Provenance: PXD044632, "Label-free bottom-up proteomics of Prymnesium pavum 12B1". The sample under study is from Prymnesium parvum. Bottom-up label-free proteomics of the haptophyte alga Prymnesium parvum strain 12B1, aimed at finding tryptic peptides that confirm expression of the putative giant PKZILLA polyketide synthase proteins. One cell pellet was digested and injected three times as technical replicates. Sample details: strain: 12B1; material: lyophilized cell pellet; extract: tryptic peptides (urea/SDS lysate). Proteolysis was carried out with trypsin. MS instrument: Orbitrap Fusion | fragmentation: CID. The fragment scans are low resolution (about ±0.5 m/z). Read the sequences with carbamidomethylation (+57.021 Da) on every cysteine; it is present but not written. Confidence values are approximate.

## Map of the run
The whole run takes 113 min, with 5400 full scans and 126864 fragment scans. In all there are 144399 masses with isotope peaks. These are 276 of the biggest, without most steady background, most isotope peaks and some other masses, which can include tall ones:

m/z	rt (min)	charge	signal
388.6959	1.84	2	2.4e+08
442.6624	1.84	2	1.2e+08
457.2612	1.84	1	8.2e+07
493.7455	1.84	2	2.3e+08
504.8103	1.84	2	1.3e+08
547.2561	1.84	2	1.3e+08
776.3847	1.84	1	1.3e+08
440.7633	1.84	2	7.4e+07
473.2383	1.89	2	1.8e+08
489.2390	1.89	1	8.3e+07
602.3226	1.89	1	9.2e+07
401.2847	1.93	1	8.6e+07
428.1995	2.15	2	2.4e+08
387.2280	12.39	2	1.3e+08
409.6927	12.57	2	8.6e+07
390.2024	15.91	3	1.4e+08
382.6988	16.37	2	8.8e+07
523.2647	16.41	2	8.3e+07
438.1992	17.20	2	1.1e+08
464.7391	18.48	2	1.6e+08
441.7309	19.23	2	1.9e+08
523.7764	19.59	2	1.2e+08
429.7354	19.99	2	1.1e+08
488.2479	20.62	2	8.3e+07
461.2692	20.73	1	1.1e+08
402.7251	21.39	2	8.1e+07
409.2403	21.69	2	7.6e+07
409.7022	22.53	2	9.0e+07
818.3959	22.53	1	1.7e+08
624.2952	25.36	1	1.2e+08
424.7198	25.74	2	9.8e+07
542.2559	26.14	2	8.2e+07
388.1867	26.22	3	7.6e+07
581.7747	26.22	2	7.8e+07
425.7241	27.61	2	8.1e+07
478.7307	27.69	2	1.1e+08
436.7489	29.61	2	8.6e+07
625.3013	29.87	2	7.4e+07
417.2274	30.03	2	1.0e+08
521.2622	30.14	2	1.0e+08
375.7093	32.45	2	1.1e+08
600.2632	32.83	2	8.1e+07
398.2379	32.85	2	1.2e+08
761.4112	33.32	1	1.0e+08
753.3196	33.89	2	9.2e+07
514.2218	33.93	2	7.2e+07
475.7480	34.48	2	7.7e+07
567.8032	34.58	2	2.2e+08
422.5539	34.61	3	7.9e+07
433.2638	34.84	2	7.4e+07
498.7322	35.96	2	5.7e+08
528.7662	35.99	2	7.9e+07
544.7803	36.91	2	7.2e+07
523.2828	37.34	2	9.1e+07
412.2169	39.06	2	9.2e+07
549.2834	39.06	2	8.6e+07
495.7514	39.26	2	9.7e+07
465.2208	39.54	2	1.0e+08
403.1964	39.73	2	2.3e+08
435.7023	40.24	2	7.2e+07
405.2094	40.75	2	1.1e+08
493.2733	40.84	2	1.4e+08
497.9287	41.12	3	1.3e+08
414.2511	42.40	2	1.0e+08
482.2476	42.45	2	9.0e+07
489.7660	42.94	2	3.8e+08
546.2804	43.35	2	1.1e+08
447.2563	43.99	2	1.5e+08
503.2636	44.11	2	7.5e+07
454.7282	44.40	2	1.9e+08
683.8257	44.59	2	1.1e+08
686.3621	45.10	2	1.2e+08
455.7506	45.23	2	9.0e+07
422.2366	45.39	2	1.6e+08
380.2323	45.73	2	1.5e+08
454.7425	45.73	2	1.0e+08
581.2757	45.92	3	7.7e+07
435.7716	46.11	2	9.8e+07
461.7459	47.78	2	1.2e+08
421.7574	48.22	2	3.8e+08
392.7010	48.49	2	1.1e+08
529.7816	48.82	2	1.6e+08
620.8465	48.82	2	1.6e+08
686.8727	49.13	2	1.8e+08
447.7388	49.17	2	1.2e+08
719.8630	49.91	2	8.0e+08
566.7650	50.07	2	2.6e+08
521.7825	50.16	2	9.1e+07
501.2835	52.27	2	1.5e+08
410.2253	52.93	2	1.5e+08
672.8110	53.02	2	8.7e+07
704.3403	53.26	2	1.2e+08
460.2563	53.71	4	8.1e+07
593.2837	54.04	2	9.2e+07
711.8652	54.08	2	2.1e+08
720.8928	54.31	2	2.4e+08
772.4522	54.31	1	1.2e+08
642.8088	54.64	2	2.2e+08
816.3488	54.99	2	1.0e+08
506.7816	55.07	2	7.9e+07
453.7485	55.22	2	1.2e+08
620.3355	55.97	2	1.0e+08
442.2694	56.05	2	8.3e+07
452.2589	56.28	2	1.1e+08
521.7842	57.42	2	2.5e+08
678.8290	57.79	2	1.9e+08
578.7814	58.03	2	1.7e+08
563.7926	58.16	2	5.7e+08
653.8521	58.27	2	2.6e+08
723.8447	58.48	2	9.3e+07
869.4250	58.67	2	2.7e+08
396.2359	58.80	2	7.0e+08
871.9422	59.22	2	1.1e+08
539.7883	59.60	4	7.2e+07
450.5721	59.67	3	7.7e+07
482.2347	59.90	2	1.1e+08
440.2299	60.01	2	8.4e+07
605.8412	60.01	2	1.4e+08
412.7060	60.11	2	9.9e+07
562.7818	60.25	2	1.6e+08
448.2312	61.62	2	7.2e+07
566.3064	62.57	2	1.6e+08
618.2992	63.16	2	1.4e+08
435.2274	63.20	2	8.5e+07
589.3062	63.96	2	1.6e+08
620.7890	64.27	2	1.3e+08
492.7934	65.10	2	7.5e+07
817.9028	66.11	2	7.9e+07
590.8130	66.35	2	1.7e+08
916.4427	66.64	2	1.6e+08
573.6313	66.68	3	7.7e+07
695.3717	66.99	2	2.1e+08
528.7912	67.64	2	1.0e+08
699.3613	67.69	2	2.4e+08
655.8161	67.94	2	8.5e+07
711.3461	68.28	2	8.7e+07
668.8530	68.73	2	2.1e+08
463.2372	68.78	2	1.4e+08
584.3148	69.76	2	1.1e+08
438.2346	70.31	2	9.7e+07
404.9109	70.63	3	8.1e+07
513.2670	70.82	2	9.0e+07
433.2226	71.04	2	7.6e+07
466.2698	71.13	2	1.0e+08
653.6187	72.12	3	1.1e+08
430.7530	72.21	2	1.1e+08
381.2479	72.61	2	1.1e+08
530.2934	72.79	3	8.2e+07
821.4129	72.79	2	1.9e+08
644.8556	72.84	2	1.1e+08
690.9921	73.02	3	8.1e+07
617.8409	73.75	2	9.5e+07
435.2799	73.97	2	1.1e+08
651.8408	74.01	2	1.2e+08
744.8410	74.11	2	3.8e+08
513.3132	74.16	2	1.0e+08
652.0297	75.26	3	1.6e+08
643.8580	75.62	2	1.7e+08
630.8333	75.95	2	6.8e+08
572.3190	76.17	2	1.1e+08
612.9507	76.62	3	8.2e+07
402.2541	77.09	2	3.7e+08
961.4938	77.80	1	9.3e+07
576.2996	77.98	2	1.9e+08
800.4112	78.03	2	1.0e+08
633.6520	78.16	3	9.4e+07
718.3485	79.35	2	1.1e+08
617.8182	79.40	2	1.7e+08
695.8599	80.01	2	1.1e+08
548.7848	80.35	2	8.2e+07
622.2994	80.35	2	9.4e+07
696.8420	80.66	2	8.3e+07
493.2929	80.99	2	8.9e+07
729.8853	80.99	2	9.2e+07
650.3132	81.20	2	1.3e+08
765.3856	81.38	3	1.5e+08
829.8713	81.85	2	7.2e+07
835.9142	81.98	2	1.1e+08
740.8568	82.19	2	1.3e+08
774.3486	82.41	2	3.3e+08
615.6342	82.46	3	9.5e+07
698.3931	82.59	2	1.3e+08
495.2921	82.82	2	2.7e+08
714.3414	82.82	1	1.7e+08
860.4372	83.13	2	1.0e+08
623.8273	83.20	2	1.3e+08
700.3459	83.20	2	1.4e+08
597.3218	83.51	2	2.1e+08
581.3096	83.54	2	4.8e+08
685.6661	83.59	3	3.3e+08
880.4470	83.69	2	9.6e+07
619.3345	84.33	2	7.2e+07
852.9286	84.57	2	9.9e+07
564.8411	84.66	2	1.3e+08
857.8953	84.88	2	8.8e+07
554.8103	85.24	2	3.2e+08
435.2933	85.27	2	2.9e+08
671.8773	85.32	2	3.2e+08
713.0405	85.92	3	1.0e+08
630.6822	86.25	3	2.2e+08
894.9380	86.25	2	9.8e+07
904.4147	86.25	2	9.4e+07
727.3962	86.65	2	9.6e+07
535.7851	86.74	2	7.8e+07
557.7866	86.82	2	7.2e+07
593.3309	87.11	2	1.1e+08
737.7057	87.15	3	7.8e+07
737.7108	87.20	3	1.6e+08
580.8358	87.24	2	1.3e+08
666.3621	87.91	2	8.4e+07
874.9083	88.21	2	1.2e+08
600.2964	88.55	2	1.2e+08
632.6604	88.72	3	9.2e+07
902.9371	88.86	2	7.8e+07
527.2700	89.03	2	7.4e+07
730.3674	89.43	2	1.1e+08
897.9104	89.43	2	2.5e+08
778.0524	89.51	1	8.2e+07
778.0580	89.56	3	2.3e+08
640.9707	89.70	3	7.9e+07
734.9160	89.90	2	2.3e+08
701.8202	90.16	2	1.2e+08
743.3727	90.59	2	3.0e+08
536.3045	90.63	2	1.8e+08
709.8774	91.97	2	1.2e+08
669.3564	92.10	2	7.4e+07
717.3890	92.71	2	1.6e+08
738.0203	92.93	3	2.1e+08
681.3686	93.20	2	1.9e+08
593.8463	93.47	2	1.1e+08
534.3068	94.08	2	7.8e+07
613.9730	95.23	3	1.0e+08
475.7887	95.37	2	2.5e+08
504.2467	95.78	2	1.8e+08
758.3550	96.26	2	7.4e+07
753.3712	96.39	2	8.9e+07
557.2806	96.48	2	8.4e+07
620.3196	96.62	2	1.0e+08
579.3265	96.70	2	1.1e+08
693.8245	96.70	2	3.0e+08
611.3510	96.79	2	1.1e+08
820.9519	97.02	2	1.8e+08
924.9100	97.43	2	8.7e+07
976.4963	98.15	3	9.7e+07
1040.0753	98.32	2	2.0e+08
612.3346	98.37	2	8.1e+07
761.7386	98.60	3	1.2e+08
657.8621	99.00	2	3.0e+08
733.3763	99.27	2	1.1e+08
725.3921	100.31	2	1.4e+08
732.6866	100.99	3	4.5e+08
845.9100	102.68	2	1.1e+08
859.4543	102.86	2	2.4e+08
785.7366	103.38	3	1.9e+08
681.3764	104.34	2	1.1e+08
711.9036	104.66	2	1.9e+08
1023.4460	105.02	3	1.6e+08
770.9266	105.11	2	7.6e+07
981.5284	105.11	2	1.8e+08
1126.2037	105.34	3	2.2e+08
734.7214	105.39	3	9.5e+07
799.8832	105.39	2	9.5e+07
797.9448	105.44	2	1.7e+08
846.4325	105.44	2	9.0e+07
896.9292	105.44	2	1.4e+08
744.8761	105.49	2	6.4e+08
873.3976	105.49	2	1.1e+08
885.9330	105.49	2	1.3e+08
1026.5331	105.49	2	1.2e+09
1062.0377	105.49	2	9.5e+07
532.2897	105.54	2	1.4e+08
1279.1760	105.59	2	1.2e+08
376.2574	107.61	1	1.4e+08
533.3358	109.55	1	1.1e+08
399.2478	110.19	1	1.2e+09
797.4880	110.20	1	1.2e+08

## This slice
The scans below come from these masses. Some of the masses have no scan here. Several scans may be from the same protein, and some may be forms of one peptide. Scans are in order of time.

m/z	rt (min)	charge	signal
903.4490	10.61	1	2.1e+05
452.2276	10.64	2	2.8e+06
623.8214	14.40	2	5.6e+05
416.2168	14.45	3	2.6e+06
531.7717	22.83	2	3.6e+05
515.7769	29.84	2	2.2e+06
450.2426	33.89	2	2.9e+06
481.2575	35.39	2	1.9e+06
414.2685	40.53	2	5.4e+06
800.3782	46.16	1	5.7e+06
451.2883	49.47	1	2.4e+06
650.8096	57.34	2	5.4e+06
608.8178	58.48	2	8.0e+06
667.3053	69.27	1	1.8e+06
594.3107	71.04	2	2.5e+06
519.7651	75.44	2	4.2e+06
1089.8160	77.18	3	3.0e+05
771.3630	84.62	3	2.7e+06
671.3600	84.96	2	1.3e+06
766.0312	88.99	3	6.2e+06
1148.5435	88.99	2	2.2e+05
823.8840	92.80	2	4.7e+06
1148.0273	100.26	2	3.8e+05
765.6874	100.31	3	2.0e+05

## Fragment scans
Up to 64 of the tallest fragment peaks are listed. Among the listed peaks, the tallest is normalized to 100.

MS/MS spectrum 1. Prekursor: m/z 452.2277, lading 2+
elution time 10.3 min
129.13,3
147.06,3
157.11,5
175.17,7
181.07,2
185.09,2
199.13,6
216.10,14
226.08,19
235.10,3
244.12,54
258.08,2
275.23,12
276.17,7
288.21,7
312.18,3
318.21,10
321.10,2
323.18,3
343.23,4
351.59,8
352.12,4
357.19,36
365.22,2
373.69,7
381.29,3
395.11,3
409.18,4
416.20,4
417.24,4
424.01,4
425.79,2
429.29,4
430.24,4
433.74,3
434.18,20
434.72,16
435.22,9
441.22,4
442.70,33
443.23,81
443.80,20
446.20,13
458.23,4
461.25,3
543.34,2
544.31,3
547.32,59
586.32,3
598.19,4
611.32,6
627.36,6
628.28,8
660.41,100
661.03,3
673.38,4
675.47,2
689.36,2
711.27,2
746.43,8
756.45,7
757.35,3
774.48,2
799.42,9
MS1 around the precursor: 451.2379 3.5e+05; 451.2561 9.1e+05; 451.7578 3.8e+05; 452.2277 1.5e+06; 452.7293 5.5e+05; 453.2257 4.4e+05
Fragment ions:
ion	m/z
y(1)	147.06
y(4)	318.21
y(5)	446.20
y(6)	547.32
y(7)	660.41
b(2)	244.12
b(3)	357.19
b(4)	458.23
b(5)	586.32
y(1)-H2O	129.13
y(5)-NH3	429.29
b(2)-H2O	226.08
b(4)-NH3	441.22
a(2)	216.10
a(4)	430.24
precursor-H2O++	443.23
Possible peptides:
* NELTQGGGK (prob. 99%)

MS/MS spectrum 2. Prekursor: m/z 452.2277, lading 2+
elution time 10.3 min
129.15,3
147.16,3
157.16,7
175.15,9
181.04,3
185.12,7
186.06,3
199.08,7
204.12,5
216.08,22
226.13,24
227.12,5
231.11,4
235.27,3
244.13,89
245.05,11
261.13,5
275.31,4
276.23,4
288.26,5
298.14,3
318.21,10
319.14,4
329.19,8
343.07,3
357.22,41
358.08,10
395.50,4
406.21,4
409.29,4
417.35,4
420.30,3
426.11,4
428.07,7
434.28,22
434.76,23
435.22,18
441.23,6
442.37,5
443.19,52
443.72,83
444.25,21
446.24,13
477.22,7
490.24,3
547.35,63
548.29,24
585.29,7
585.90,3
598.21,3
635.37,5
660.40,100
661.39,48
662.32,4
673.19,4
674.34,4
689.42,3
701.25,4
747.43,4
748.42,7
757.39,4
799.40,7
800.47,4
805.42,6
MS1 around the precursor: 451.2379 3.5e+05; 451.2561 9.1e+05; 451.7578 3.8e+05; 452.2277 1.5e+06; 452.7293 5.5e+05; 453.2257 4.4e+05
Same precursor as scan 1 and at about the same time. The peaks in common include that scan's b(2), b(3), y(1), y(4), y(5), y(6) and y(7).
Fragment ions:
ion	m/z
y(1)	147.16
y(2)	204.12
y(3)	261.13
y(4)	318.21
y(5)	446.24
y(6)	547.35
y(7)	660.40
b(2)	244.13
b(3)	357.22
b(8)	757.39
y(1)-H2O	129.15
b(2)-H2O	226.13
b(4)-NH3	441.23
a(2)	216.08
a(3)	329.19
precursor-H2O++	443.72
b(3) M+1	358.08
y(6) M+1	548.29
y(7) M+1	661.39
Possible peptides:
* NELTQGGGK (prob. 99%)

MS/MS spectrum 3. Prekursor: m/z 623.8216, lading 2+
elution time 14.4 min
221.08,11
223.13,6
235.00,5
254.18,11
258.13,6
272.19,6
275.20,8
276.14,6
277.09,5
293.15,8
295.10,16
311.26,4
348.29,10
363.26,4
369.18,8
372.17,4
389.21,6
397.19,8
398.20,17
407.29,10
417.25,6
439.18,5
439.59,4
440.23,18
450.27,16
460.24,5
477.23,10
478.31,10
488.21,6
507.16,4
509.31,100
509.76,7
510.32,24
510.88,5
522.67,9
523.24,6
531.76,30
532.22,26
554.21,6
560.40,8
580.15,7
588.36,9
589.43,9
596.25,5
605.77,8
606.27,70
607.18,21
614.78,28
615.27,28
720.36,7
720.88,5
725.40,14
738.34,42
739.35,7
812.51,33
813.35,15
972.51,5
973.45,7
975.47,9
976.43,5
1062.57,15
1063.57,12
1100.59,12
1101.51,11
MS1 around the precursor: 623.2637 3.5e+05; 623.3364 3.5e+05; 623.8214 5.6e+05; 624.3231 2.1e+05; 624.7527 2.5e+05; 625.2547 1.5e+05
Fragment ions:
ion	m/z
y(2)	275.20
y(4)	509.31
y(6)	725.40
y(6)++	363.26
y(7)	812.51
y(8)	975.47
y(8)++	488.21
y(9)	1062.57
y(9)++	531.76
y(10)++	588.36
b(3)	272.19
b(7)	738.34
b(9)	972.51
b(10)	1100.59
y(2)-NH3	258.13
b(3)-H2O	254.18
b(4)-H2O	417.25
b(7)-H2O	720.36
a(4)	407.29
precursor-H2O++	614.78
b(7) M+1	739.35
y(7) M+1	813.35
y(8) M+1	976.43
y(9) M+1	1063.57
b(10) M+1	1101.51
Possible peptides:
* ALSYSTDPHKK (prob. 99%)

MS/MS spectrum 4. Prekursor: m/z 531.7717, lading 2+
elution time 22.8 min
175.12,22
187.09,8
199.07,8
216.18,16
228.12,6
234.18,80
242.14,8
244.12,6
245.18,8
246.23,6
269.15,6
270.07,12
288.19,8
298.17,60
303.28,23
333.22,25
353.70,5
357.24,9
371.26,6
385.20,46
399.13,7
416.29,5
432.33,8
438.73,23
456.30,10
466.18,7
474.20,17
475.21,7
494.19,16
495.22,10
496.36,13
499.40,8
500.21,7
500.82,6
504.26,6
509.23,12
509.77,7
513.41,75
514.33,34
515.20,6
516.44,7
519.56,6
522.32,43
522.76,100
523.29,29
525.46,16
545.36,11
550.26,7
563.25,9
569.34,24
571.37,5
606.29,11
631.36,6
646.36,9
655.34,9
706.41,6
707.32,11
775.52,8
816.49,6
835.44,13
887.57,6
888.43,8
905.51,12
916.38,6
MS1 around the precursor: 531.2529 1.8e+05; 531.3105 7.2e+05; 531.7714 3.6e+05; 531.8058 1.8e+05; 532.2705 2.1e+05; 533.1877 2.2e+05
Fragment ions:
ion	m/z
y(1)	175.12
y(2)	303.28
y(3)	432.33
y(4)	545.36
y(5)	646.36
y(6)	775.52
y(7)++	438.73
y(8)++	474.20
b(2)	187.09
b(3)	288.19
b(6)	631.36
b(8)	888.43
b(3)-H2O	270.07
b(4)-H2O	399.13
precursor-H2O++	522.76
Possible peptides:
* DATETLEKR (prob. 99%)

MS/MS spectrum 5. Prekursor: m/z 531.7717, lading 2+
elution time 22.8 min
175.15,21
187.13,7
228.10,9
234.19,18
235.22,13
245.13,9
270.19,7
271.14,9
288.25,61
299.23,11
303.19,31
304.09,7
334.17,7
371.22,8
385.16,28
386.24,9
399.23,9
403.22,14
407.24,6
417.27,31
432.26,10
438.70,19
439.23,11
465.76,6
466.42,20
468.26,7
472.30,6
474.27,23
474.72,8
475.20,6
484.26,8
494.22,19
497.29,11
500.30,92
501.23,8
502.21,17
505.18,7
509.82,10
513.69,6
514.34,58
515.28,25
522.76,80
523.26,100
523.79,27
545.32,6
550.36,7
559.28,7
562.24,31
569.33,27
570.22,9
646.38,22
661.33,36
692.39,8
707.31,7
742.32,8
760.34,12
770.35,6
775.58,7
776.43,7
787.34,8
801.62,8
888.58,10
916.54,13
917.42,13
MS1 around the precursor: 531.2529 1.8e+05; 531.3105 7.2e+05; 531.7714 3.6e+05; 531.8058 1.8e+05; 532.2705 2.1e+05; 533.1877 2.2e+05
The same precursor as scan 4 and at about the same time. Recurring here: scan 4's y(1), y(2), y(3), y(4), y(5), y(6), y(7)++ and y(8)++.
Fragment ions:
ion	m/z
y(1)	175.15
y(2)	303.19
y(3)	432.26
y(4)	545.32
y(5)	646.38
y(6)	775.58
y(7)++	438.70
y(8)++	474.27
b(2)	187.13
b(3)	288.25
b(4)	417.27
b(7)	760.34
b(8)	888.58
b(3)-H2O	270.19
b(4)-H2O	399.23
b(5)-H2O	500.30
b(7)-H2O	742.32
precursor-H2O++	523.26
b(5)-H2O M+1	501.23
Possible peptides:
* DATETLEKR (prob. 99%)

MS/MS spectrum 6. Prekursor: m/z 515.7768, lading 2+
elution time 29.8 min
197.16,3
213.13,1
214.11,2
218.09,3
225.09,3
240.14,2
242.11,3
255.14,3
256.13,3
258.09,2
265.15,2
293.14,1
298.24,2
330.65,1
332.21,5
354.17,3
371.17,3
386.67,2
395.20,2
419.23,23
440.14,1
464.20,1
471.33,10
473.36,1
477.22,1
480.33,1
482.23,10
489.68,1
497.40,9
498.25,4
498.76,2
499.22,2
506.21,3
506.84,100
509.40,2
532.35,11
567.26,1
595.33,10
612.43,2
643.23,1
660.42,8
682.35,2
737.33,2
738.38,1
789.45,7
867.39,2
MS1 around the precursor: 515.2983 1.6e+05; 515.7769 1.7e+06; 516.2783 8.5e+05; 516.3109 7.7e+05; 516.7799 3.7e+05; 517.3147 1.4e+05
Fragment ions:
ion	m/z
y(2)	218.09
y(3)	332.21
y(4)	419.23
y(5)	532.35
y(6)	660.42
y(7)	789.45
b(2)	242.11
b(3)	371.17
b(2)-NH3	225.09
b(3)-NH3	354.17
b(4)-NH3	482.23
b(5)-NH3	595.33
b(6)-NH3	682.35
a(2)	214.11
a(4)	471.33
precursor-H2O++	506.84
Possible peptides:
* QLEQLSNAK (prob. 99%)

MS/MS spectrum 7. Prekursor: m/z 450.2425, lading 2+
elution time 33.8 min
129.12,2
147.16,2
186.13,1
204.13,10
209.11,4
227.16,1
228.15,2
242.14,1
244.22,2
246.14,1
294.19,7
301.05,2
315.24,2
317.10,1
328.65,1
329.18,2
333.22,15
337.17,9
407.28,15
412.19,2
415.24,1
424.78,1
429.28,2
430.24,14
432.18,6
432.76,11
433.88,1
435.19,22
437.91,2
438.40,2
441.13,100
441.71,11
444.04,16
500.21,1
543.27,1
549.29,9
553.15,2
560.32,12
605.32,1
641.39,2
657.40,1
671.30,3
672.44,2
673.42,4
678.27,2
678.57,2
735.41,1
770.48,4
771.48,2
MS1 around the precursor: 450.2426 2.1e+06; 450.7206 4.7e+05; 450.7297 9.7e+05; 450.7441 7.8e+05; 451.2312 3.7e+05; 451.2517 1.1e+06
Fragment ions:
ion	m/z
y(2)	204.13
y(3)	333.22
y(5)	560.32
y(6)	673.42
y(6)++	337.17
y(7)	770.48
y(4)-H2O	429.28
y(4)-NH3	430.24
b(2)-H2O	209.11
b(4)-H2O	435.19
b(5)-H2O	549.29
b(6)-H2O	678.27
precursor-H2O++	441.13
y(7) M+1	771.48
Possible peptides:
* EPLLNEGK (prob. 99%)

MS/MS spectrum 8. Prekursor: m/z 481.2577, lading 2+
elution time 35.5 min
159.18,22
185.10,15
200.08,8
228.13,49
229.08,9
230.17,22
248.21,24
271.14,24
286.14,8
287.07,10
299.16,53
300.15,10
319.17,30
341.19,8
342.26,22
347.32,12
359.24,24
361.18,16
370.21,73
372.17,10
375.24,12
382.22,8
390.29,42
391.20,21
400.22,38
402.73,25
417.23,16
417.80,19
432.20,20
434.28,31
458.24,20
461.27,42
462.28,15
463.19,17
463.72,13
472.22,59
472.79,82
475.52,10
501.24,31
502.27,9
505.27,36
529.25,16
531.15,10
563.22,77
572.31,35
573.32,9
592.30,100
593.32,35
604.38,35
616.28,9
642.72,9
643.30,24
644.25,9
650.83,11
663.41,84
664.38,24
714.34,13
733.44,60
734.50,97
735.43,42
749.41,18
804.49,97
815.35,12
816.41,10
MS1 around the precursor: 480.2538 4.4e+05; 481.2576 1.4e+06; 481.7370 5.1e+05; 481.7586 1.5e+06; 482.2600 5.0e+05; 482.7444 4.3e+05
Fragment ions:
ion	m/z
y(2)	248.21
y(3)	319.17
y(4)	390.29
y(5)	461.27
y(6)	592.30
y(7)	663.41
y(8)	734.50
y(9)++	417.23
b(3)	228.13
b(4)	299.16
b(5)	370.21
b(6)	501.24
b(7)	572.31
b(8)	643.30
b(9)	714.34
b(10)	815.35
y(2)-H2O	230.17
a(3)	200.08
a(4)	271.14
a(5)	342.26
precursor-H2O++	472.22
y(5) M+1	462.28
b(6) M+1	502.27
b(7) M+1	573.32
y(6) M+1	593.32
b(8) M+1	644.25
y(7) M+1	664.38
y(8) M+1	735.43
Possible peptides:
* AGVAAMAAATK (prob. 99%)

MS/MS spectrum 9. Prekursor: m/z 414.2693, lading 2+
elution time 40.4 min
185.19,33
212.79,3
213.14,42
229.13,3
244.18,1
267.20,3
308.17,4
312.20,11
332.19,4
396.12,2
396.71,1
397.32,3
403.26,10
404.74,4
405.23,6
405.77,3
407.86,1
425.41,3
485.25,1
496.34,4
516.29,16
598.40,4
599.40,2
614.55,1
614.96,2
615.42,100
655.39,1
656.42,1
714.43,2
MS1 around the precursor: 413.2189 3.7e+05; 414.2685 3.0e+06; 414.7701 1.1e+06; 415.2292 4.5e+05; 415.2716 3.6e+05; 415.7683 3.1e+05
Fragment ions:
ion	m/z
y(3)	332.19
y(4)	403.26
y(5)	516.29
y(6)	615.42
y(6)++	308.17
y(7)	714.43
b(2)	213.14
b(3)	312.20
b(4)	425.41
b(5)	496.34
y(6)-NH3	598.40
a(2)	185.19
a(4)	397.32
precursor-H2O++	405.23
Possible peptides:
* LVVLAANK (prob. 99%)

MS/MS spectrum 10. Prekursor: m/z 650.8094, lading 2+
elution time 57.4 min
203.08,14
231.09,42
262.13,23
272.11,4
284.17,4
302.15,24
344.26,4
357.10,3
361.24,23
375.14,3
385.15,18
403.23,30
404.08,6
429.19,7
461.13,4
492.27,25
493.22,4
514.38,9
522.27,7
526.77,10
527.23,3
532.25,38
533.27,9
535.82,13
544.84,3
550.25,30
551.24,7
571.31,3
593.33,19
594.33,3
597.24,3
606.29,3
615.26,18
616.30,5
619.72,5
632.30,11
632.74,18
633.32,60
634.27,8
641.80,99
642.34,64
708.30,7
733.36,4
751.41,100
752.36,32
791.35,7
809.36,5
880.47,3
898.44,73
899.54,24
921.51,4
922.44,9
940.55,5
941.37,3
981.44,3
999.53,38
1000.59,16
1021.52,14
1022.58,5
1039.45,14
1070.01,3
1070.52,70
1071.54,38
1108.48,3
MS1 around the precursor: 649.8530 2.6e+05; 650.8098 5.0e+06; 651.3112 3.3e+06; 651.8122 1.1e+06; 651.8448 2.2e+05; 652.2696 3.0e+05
Fragment ions:
ion	m/z
y(2)	262.13
y(3)	361.24
y(4)	492.27
y(5)	593.33
y(7)	751.41
y(8)	898.44
y(9)	999.53
y(10)	1070.52
y(10)++	535.82
b(2)	231.09
b(3)	302.15
b(4)	403.23
b(5)	550.25
b(7)	708.30
b(8)	809.36
b(9)	940.55
b(10)	1039.45
y(3)-NH3	344.26
y(6)-H2O	632.30
y(7)-H2O	733.36
y(8)-H2O	880.47
y(9)-H2O	981.44
y(10)-H2O++	526.77
b(3)-H2O	284.17
b(4)-H2O	385.15
b(5)-H2O	532.25
b(8)-H2O	791.35
b(9)-H2O	922.44
b(10)-H2O	1021.52
b(11)-H2O	1108.48
a(2)	203.08
a(4)	375.14
a(5)	522.27
b(6)-H2O or y(6)-NH3	633.32
precursor-H2O++	641.80
b(4) M+1	404.08
y(4) M+1	493.22
b(5)-H2O M+1	533.27
b(5) M+1	551.24
y(5) M+1	594.33
y(7) M+1	752.36
y(8) M+1	899.54
b(9) M+1	941.37
y(9) M+1	1000.59
b(10)-H2O M+1	1022.58
y(10) M+1	1071.54
Possible peptides:
* TEATFTGTMVSR (prob. 99%)

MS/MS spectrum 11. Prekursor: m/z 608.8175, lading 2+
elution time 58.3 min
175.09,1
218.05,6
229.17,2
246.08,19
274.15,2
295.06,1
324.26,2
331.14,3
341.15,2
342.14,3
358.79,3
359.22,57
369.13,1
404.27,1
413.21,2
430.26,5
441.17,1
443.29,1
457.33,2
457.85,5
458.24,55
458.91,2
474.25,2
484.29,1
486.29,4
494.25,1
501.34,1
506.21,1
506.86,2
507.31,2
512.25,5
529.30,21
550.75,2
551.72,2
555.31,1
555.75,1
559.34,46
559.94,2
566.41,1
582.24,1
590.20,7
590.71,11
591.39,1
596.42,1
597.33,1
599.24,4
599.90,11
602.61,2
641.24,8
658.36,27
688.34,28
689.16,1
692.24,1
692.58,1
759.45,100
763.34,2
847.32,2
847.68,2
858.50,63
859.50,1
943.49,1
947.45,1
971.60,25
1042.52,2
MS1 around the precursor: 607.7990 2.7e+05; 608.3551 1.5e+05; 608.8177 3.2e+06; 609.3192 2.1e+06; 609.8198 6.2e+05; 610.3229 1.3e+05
Fragment ions:
ion	m/z
y(5)	559.34
y(6)	688.34
y(7)	759.45
y(8)	858.50
y(9)	971.60
y(9)++	486.29
b(2)	246.08
b(3)	359.22
b(4)	458.24
b(5)	529.30
b(6)	658.36
b(3)-NH3	342.14
b(5)-NH3	512.25
b(6)-NH3	641.24
a(2)	218.05
a(3)	331.14
a(4)	430.26
precursor-H2O++	599.90
y(6) M+1	689.16
y(8) M+1	859.50
Possible peptides:
* NMLVAEPSTVR (prob. 99%)

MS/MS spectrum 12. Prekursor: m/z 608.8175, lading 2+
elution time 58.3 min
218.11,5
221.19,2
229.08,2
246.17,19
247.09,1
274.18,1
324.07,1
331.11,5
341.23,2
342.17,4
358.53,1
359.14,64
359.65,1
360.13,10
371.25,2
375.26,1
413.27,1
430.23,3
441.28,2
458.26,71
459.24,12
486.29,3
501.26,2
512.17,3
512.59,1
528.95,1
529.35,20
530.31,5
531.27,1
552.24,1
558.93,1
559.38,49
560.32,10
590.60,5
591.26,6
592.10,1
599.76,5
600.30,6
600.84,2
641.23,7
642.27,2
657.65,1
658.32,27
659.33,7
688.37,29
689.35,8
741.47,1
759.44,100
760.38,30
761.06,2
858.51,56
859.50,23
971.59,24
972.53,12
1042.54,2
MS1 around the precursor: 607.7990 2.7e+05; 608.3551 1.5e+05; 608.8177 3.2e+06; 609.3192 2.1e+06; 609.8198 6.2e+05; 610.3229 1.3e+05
The same precursor as scan 11 and at about the same time. Recurring here: scan 11's b(5), b(6), y(5), y(6), y(7), y(8), y(9) and y(9)++.
Fragment ions:
ion	m/z
y(2)	274.18
y(3)	375.26
y(5)	559.38
y(6)	688.37
y(7)	759.44
y(8)	858.51
y(9)	971.59
y(9)++	486.29
b(2)	246.17
b(3)	359.14
b(4)	458.26
b(5)	529.35
b(6)	658.32
b(10)	1042.54
b(2)-NH3	229.08
b(3)-H2O	341.23
b(3)-NH3	342.17
b(4)-NH3	441.28
b(5)-NH3	512.17
b(6)-NH3	641.23
a(2)	218.11
a(3)	331.11
precursor-H2O++	599.76
b(4) M+1	459.24
b(5) M+1	530.31
y(5) M+1	560.32
b(6)-NH3 M+1	642.27
b(6) M+1	659.33
y(6) M+1	689.35
y(7) M+1	760.38
y(8) M+1	859.50
y(9) M+1	972.53
Possible peptides:
* NMLVAEPSTVR (prob. 99%)

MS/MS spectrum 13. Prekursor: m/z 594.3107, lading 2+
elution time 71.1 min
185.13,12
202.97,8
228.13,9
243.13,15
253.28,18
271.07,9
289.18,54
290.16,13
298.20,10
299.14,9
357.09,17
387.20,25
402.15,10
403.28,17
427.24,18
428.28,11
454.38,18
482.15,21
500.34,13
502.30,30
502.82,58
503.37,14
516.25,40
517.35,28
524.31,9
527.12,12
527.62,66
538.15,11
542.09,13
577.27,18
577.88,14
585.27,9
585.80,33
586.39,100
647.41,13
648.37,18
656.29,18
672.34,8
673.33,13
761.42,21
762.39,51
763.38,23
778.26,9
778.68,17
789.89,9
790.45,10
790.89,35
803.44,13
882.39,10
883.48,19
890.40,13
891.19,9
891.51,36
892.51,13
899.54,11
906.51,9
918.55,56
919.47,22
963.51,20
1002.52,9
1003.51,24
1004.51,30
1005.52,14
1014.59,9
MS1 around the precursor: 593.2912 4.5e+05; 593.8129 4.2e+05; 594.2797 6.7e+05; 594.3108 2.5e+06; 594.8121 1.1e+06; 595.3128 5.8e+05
Fragment ions:
ion	m/z
y(2)	289.18
y(3)	402.15
y(4)	516.25
y(5)	647.41
y(6)	761.42
y(7)	890.40
y(8)	1003.51
y(8)++	502.30
b(2)	185.13
b(3)	298.20
b(4)	427.24
b(6)	672.34
b(8)	899.54
b(5)-NH3	524.31
precursor-H2O++	585.80
Possible peptides:
* LALENMNINR (prob. 99%)

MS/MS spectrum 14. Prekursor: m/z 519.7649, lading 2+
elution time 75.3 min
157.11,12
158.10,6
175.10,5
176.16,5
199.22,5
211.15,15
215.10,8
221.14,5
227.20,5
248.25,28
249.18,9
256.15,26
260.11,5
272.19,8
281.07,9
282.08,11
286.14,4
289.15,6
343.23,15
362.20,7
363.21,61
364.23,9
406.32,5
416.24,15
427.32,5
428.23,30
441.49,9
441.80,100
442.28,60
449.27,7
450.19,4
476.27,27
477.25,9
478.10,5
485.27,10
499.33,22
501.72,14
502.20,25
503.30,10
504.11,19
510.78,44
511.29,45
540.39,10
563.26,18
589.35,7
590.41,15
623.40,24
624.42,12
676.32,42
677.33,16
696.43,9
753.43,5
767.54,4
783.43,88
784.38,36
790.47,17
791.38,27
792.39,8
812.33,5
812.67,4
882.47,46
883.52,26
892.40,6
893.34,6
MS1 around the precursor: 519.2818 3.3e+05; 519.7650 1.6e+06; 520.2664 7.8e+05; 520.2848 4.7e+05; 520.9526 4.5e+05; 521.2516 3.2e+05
Fragment ions:
ion	m/z
y(2)	248.25
y(3)	363.21
y(4)	476.27
y(5)	623.40
y(6)	783.43
y(7)	882.47
y(7)++	441.80
b(2)	157.11
b(3)	256.15
b(4)	416.24
b(5)	563.26
b(6)	676.32
b(7)	791.38
b(8)	892.40
precursor-H2O++	510.78
y(3) M+1	364.23
y(4) M+1	477.25
y(5) M+1	624.42
b(6) M+1	677.33
y(6) M+1	784.38
b(7) M+1	792.39
y(7) M+1	883.52
Possible peptides:
* GVVCFLDTK (prob. 99%)

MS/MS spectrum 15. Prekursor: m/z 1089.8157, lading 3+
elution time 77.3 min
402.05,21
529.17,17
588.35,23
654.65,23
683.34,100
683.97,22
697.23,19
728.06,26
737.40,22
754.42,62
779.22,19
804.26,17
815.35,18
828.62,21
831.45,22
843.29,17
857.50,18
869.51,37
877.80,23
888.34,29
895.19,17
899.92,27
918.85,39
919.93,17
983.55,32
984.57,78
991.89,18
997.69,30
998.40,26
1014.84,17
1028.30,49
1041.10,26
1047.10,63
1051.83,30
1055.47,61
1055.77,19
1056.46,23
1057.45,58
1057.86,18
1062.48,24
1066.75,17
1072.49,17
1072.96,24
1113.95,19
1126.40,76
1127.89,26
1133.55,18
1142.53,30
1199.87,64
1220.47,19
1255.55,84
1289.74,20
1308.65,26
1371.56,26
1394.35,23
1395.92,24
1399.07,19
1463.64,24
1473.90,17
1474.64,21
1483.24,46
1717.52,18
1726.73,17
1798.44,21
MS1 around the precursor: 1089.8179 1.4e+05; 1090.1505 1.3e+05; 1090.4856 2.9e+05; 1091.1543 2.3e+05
Fragment ions:
ion	m/z
y(4)	402.05
y(7)	683.34
y(8)	754.42
y(9)	869.51
y(10)	984.57
y(11)	1055.47
y(12)	1126.40
y(13)	1255.55
y(30)+++	1014.84
y(31)+++	1047.10
b(13)	1308.65
b(13)++	654.65
b(17)++	843.29
b(18)++	899.92
b(23)++	1142.53
b(24)++	1199.87
b(30)++	1483.24
y(8)-NH3	737.40
b(21)-H2O++	1062.48
b(23)-H2O++	1133.55
Possible peptides:
* GAPEEEHSLTAADDSSSNDVEAADDAPLAVGAR (prob. 90%)

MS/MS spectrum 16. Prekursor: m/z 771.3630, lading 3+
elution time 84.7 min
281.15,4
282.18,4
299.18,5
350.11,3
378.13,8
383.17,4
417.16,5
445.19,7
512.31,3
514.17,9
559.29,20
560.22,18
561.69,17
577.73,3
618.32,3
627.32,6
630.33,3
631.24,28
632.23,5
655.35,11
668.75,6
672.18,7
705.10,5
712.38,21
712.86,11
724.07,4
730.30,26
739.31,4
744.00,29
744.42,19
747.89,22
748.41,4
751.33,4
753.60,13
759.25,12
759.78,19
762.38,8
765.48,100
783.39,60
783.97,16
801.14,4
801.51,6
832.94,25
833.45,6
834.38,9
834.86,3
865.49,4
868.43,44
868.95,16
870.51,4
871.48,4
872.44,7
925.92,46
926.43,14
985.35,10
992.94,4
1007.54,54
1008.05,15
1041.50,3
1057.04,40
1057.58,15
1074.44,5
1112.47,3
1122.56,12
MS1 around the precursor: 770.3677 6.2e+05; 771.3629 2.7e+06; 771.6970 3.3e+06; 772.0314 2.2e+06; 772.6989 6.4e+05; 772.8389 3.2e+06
Fragment ions:
ion	m/z
y(4)	514.17
y(5)	627.32
y(7)	870.51
y(8)	985.35
y(9)	1122.56
y(9)++	561.69
y(10)++	618.32
y(11)++	668.75
y(12)++	712.38
y(13)++	747.89
y(14)++	783.39
y(15)++	832.94
y(16)++	868.43
y(17)++	925.92
y(18)++	1007.54
y(19)++	1057.04
b(3)	299.18
b(3)-H2O	281.15
b(3)-NH3	282.18
b(5)-H2O	559.29
b(6)-H2O	630.33
b(6)-NH3	631.24
b(7)-NH3	730.30
b(9)-NH3	872.44
b(13)-H2O++	655.35
b(16)-H2O++	834.38
precursor-H2O+++	765.48
b(6)-NH3 M+1	632.23
Possible peptides:
* QAVYDAVAASTLHDNELGM(ox)YK (prob. 99%)

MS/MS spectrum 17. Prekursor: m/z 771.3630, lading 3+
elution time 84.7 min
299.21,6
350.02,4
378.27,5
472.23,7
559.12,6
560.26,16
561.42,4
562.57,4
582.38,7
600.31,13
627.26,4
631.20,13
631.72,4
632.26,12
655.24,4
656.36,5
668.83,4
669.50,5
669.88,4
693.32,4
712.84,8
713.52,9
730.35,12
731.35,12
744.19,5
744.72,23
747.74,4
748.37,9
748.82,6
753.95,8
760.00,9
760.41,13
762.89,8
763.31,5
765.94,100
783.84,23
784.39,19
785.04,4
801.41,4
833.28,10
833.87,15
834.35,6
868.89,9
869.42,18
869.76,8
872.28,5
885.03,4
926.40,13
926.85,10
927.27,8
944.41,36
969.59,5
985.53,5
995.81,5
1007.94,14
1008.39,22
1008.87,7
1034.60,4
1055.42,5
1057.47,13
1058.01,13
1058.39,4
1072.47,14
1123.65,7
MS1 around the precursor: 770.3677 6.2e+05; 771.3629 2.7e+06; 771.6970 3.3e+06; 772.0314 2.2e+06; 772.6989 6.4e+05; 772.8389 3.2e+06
The same precursor as scan 16 and at about the same time. Recurring here: scan 16's y(8), y(11)++, y(14)++, y(15)++, y(16)++, y(17)++, y(18)++ and y(19)++.
Fragment ions:
ion	m/z
y(5)	627.26
y(8)	985.53
y(11)++	668.83
y(14)++	783.84
y(15)++	833.28
y(16)++	868.89
y(17)++	926.40
y(18)++	1007.94
y(19)++	1057.47
b(3)	299.21
b(5)-NH3	560.26
b(6)-NH3	631.20
b(7)-NH3	730.35
b(8)-NH3	801.41
b(5)-NH3 M+1	561.42
Possible peptides:
* QAVYDAVAASTLHDNELGM(ox)YK (prob. 99%)

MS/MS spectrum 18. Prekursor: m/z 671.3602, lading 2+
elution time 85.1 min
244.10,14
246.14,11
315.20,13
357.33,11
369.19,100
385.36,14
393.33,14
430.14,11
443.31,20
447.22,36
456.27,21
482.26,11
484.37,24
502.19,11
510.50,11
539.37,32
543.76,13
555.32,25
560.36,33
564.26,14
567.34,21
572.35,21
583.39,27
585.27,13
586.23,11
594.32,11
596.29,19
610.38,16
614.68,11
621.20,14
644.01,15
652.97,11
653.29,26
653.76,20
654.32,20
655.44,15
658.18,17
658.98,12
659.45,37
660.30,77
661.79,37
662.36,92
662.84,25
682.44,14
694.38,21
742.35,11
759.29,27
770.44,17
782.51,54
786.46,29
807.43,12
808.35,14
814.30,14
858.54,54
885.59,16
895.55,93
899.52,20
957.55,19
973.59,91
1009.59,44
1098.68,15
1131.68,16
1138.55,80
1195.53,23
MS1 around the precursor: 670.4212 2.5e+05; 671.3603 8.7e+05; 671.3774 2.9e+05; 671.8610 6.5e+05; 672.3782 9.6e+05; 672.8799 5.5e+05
Fragment ions:
ion	m/z
y(4)	447.22
y(5)	560.36
y(7)	770.44
y(8)	899.52
b(3)	443.31
b(4)	572.35
b(6)	782.51
b(7)	895.55
b(8)	1009.59
b(9)	1138.55
b(10)	1195.53
y(3)-H2O	315.20
b(4)-NH3	555.32
precursor-H2O++	662.36
Possible peptides:
* (ac)-MLREPLLNEGK (prob. 99%)

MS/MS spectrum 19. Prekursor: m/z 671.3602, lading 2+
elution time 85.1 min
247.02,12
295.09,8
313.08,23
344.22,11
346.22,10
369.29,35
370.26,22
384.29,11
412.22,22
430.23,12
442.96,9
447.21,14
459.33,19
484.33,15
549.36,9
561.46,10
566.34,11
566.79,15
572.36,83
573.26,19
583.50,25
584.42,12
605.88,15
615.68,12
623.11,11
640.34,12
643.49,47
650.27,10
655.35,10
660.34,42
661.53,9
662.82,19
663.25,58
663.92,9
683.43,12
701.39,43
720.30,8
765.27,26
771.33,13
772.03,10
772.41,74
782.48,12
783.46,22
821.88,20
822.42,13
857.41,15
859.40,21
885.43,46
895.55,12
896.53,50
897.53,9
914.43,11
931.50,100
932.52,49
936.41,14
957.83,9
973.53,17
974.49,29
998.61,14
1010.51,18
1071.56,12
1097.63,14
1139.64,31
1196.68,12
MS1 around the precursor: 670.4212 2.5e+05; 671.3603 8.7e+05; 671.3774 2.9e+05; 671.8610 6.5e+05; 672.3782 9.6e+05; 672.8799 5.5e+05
The same precursor as scan 18 and at about the same time. Recurring here: that scan's b(4), b(6), b(7) and y(4).
Fragment ions:
ion	m/z
y(4)	447.21
b(4)	572.36
b(6)	782.48
b(7)	895.55
y(4)-NH3	430.23
y(6)-H2O	655.35
precursor-NH3++	663.25
b(4) M+1	573.26
Possible peptides:
* (ac)-MLREPLLNEGK (prob. 90%)

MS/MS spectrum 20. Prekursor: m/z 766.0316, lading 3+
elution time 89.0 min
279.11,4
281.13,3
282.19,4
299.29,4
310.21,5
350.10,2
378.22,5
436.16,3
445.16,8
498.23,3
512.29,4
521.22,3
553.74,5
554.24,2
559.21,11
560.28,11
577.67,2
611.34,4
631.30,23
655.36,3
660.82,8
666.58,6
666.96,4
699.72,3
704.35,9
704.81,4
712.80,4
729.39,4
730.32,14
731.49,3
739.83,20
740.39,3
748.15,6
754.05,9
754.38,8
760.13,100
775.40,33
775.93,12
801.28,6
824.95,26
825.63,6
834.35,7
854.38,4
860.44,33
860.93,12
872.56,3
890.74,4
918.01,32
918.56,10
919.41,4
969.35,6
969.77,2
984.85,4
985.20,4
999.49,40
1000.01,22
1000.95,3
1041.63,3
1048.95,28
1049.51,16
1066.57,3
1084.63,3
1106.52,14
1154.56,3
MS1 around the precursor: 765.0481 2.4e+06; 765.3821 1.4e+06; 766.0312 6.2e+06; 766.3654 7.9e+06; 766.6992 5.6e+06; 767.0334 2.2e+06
Relative to scan 16, the neutral mass is about 15.99 Da lighter. Shared peaks include scan 16's b(3). Shifted by that mass: scan 16's y(4) to 498.23, y(5) to 611.34, y(7) to 854.38, y(8) to 969.35, y(9) to 1106.52.
Fragment ions:
ion	m/z
y(2)	310.21
y(4)	498.23
y(5)	611.34
y(6)	740.39
y(7)	854.38
y(8)	969.35
y(9)	1106.52
y(12)++	704.35
y(13)++	739.83
y(14)++	775.40
y(15)++	824.95
y(16)++	860.44
y(17)++	918.01
y(18)++	999.49
y(19)++	1048.95
y(20)++	1084.63
b(3)	299.29
b(3)-H2O	281.13
b(3)-NH3	282.19
b(5)-H2O	559.21
b(6)-NH3	631.30
b(7)-H2O	729.39
b(7)-NH3	730.32
precursor-H2O+++	760.13
b(7)-NH3 M+1	731.49
Possible peptides:
* QAVYDAVAASTLHDNELGMYK (prob. 99%)

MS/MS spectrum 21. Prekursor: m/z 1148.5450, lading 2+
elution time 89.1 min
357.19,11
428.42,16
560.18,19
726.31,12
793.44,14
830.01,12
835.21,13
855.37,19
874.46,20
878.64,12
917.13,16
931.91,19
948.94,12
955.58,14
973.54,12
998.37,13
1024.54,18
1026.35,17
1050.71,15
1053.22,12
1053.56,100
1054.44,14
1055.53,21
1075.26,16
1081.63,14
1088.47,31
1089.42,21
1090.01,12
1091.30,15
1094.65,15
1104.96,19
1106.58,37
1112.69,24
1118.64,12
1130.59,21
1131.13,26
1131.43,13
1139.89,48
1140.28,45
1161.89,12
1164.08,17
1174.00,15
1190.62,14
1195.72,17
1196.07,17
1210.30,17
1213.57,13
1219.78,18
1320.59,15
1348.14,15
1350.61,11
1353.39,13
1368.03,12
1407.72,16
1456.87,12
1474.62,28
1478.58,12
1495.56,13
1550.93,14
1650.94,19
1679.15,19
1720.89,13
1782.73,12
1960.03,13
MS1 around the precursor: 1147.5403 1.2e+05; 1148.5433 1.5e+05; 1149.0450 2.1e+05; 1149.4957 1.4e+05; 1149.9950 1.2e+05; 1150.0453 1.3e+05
Fragment ions:
ion	m/z
y(9)	1106.58
y(10)	1219.78
y(11)	1320.59
y(12)	1407.72
y(13)	1478.58
b(12)	1190.62
y(9)-H2O	1088.47
b(5)-NH3	560.18
precursor-H2O++	1139.89
y(9)-H2O M+1	1089.42
Possible peptides:
* QAVYDAVAASTLHDNELGMYK (prob. 90%)

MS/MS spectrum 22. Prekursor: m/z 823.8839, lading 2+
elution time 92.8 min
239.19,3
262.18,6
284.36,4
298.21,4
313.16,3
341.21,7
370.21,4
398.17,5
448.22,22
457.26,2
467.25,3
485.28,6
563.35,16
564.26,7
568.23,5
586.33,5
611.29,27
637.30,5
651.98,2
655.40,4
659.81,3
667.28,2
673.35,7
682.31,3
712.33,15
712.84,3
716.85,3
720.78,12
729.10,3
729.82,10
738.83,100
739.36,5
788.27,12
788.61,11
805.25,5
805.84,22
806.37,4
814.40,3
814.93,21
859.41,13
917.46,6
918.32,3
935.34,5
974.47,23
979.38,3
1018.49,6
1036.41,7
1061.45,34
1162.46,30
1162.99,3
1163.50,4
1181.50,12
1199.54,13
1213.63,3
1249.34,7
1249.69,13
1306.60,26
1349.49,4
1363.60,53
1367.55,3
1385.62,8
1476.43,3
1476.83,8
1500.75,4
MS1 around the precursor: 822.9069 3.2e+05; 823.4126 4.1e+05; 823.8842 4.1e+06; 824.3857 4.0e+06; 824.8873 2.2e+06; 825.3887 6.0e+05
Fragment ions:
ion	m/z
y(2)	262.18
y(3)	448.22
y(4)	611.29
y(5)	712.33
y(6)	859.41
y(7)	974.47
y(8)	1061.45
y(9)	1162.46
y(10)	1249.69
y(11)	1306.60
y(12)	1363.60
y(12)++	682.31
y(13)++	738.83
y(14)++	788.61
b(4)	341.21
b(5)	398.17
b(6)	485.28
b(7)	586.33
b(8)	673.35
b(10)	935.34
b(11)	1036.41
b(12)	1199.54
b(13)	1385.62
b(14)	1500.75
y(13)-H2O++	729.82
b(6)-H2O	467.25
b(7)-H2O	568.23
b(8)-H2O	655.40
b(10)-H2O	917.46
b(11)-H2O	1018.49
b(12)-H2O	1181.50
b(13)-H2O	1367.55
a(4)	313.16
a(5)	370.21
a(6)	457.26
precursor-H2O++	814.93
b(10)-H2O M+1	918.32
Possible peptides:
* AVLGGSTSDFTYWDK (prob. 99%)

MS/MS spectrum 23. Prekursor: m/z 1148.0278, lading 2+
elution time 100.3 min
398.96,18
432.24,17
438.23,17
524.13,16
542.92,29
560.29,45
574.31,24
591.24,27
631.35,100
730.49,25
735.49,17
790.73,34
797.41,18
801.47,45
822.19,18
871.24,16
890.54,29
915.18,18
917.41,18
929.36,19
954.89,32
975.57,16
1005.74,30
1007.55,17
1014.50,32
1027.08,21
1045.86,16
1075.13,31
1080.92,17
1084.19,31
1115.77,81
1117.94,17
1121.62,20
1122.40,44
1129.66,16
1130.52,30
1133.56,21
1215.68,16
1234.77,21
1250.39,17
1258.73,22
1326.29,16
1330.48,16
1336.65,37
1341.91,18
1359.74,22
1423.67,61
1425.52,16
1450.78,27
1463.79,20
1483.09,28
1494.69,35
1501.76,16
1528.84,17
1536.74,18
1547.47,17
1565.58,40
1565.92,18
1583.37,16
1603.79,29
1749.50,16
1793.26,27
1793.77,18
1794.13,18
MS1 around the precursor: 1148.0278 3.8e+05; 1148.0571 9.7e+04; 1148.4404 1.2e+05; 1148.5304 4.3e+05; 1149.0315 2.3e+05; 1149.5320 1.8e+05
Fragment ions:
ion	m/z
y(9)	1122.40
y(11)	1336.65
y(12)	1423.67
y(13)	1494.69
y(14)	1565.58
y(18)++	1007.55
b(5)	560.29
b(6)	631.35
b(7)	730.49
b(8)	801.47
b(14)	1425.52
b(20)++	1075.13
Possible peptides:
* (pyro)-QAVYDAVAASTLHDNELGM(ox)YK (prob. 99%)

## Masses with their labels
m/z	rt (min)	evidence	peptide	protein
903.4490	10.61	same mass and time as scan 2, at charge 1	NELTQGGGK	Major facilitator superfamily (MFS) profile domain-containing protein (A0AB34K1R0)
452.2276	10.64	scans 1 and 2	NELTQGGGK	Major facilitator superfamily (MFS) profile domain-containing protein (A0AB34K1R0)
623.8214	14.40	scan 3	ALSYSTDPHKK	Uncharacterized protein (A0AB34JUU1)
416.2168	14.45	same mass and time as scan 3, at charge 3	ALSYSTDPHKK	Uncharacterized protein (A0AB34JUU1)
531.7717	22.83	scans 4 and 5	DATETLEKR	Charged multivesicular body protein 4b (A0AB34JPN0)
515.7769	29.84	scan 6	QLEQLSNAK	Charged multivesicular body protein 4b (A0AB34JPN0)
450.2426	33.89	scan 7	EPLLNEGK	Major facilitator superfamily (MFS) profile domain-containing protein (A0AB34K1R0)
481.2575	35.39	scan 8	AGVAAMAAATK	Charged multivesicular body protein 4b (A0AB34JPN0)
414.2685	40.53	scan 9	LVVLAANK	Uncharacterized protein (A0AB34JUU1)
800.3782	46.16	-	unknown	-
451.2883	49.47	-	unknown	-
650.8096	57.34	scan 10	TEATFTGTMVSR	Uncharacterized protein (A0AB34JUU1)
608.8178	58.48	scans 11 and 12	NMLVAEPSTVR	Uncharacterized protein (A0AB34JUU1)
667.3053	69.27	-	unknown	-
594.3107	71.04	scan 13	LALENMNINR	Charged multivesicular body protein 4b (A0AB34JPN0)
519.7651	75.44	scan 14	GVVCFLDTK	Uncharacterized protein (A0AB34JUU1)
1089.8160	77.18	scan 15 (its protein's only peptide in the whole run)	GAPEEEHSLTAADDSSSNDVEAADDAPLAVGAR	Glycoside hydrolase family 5 domain-containing protein (A0AB34IHK5) (rests on one peptide)
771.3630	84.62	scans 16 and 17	QAVYDAVAASTLHDNELGM(ox)YK	Uncharacterized protein (A0AB34JUU1)
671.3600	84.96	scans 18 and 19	(ac)-MLREPLLNEGK	Major facilitator superfamily (MFS) profile domain-containing protein (A0AB34K1R0)
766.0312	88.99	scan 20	QAVYDAVAASTLHDNELGMYK	Uncharacterized protein (A0AB34JUU1)
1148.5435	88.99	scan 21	QAVYDAVAASTLHDNELGMYK	Uncharacterized protein (A0AB34JUU1)
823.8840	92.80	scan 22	AVLGGSTSDFTYWDK	Uncharacterized protein (A0AB34JUU1)
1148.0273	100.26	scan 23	(pyro)-QAVYDAVAASTLHDNELGM(ox)YK	Uncharacterized protein (A0AB34JUU1)
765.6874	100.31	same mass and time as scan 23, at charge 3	(pyro)-QAVYDAVAASTLHDNELGM(ox)YK	Uncharacterized protein (A0AB34JUU1)

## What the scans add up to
- Scans 1, 2, 7, 18 and 19: 3 peptides of Major facilitator superfamily (MFS) profile domain-containing protein (AB1Y20_015882, A0AB34K1R0). These scans cover residues 1-11 and 246-254 of its 476 residues.
- Scans 3, 9, 10, 11, 12, 14, 16, 17, 20, 21, 22 and 23: 7 peptides of Uncharacterized protein (AB1Y20_020885, A0AB34JUU1). These scans cover residues 661-671, 722-729, 807-821, 833-844, 870-880, 940-960 and 1016-1024 of its 1169 residues.
- Scans 4, 5, 6, 8 and 13: 4 peptides of Charged multivesicular body protein 4b (AB1Y20_017646, A0AB34JPN0). These scans cover residues 36-44, 84-92, 100-109 and 117-127 of its 241 residues.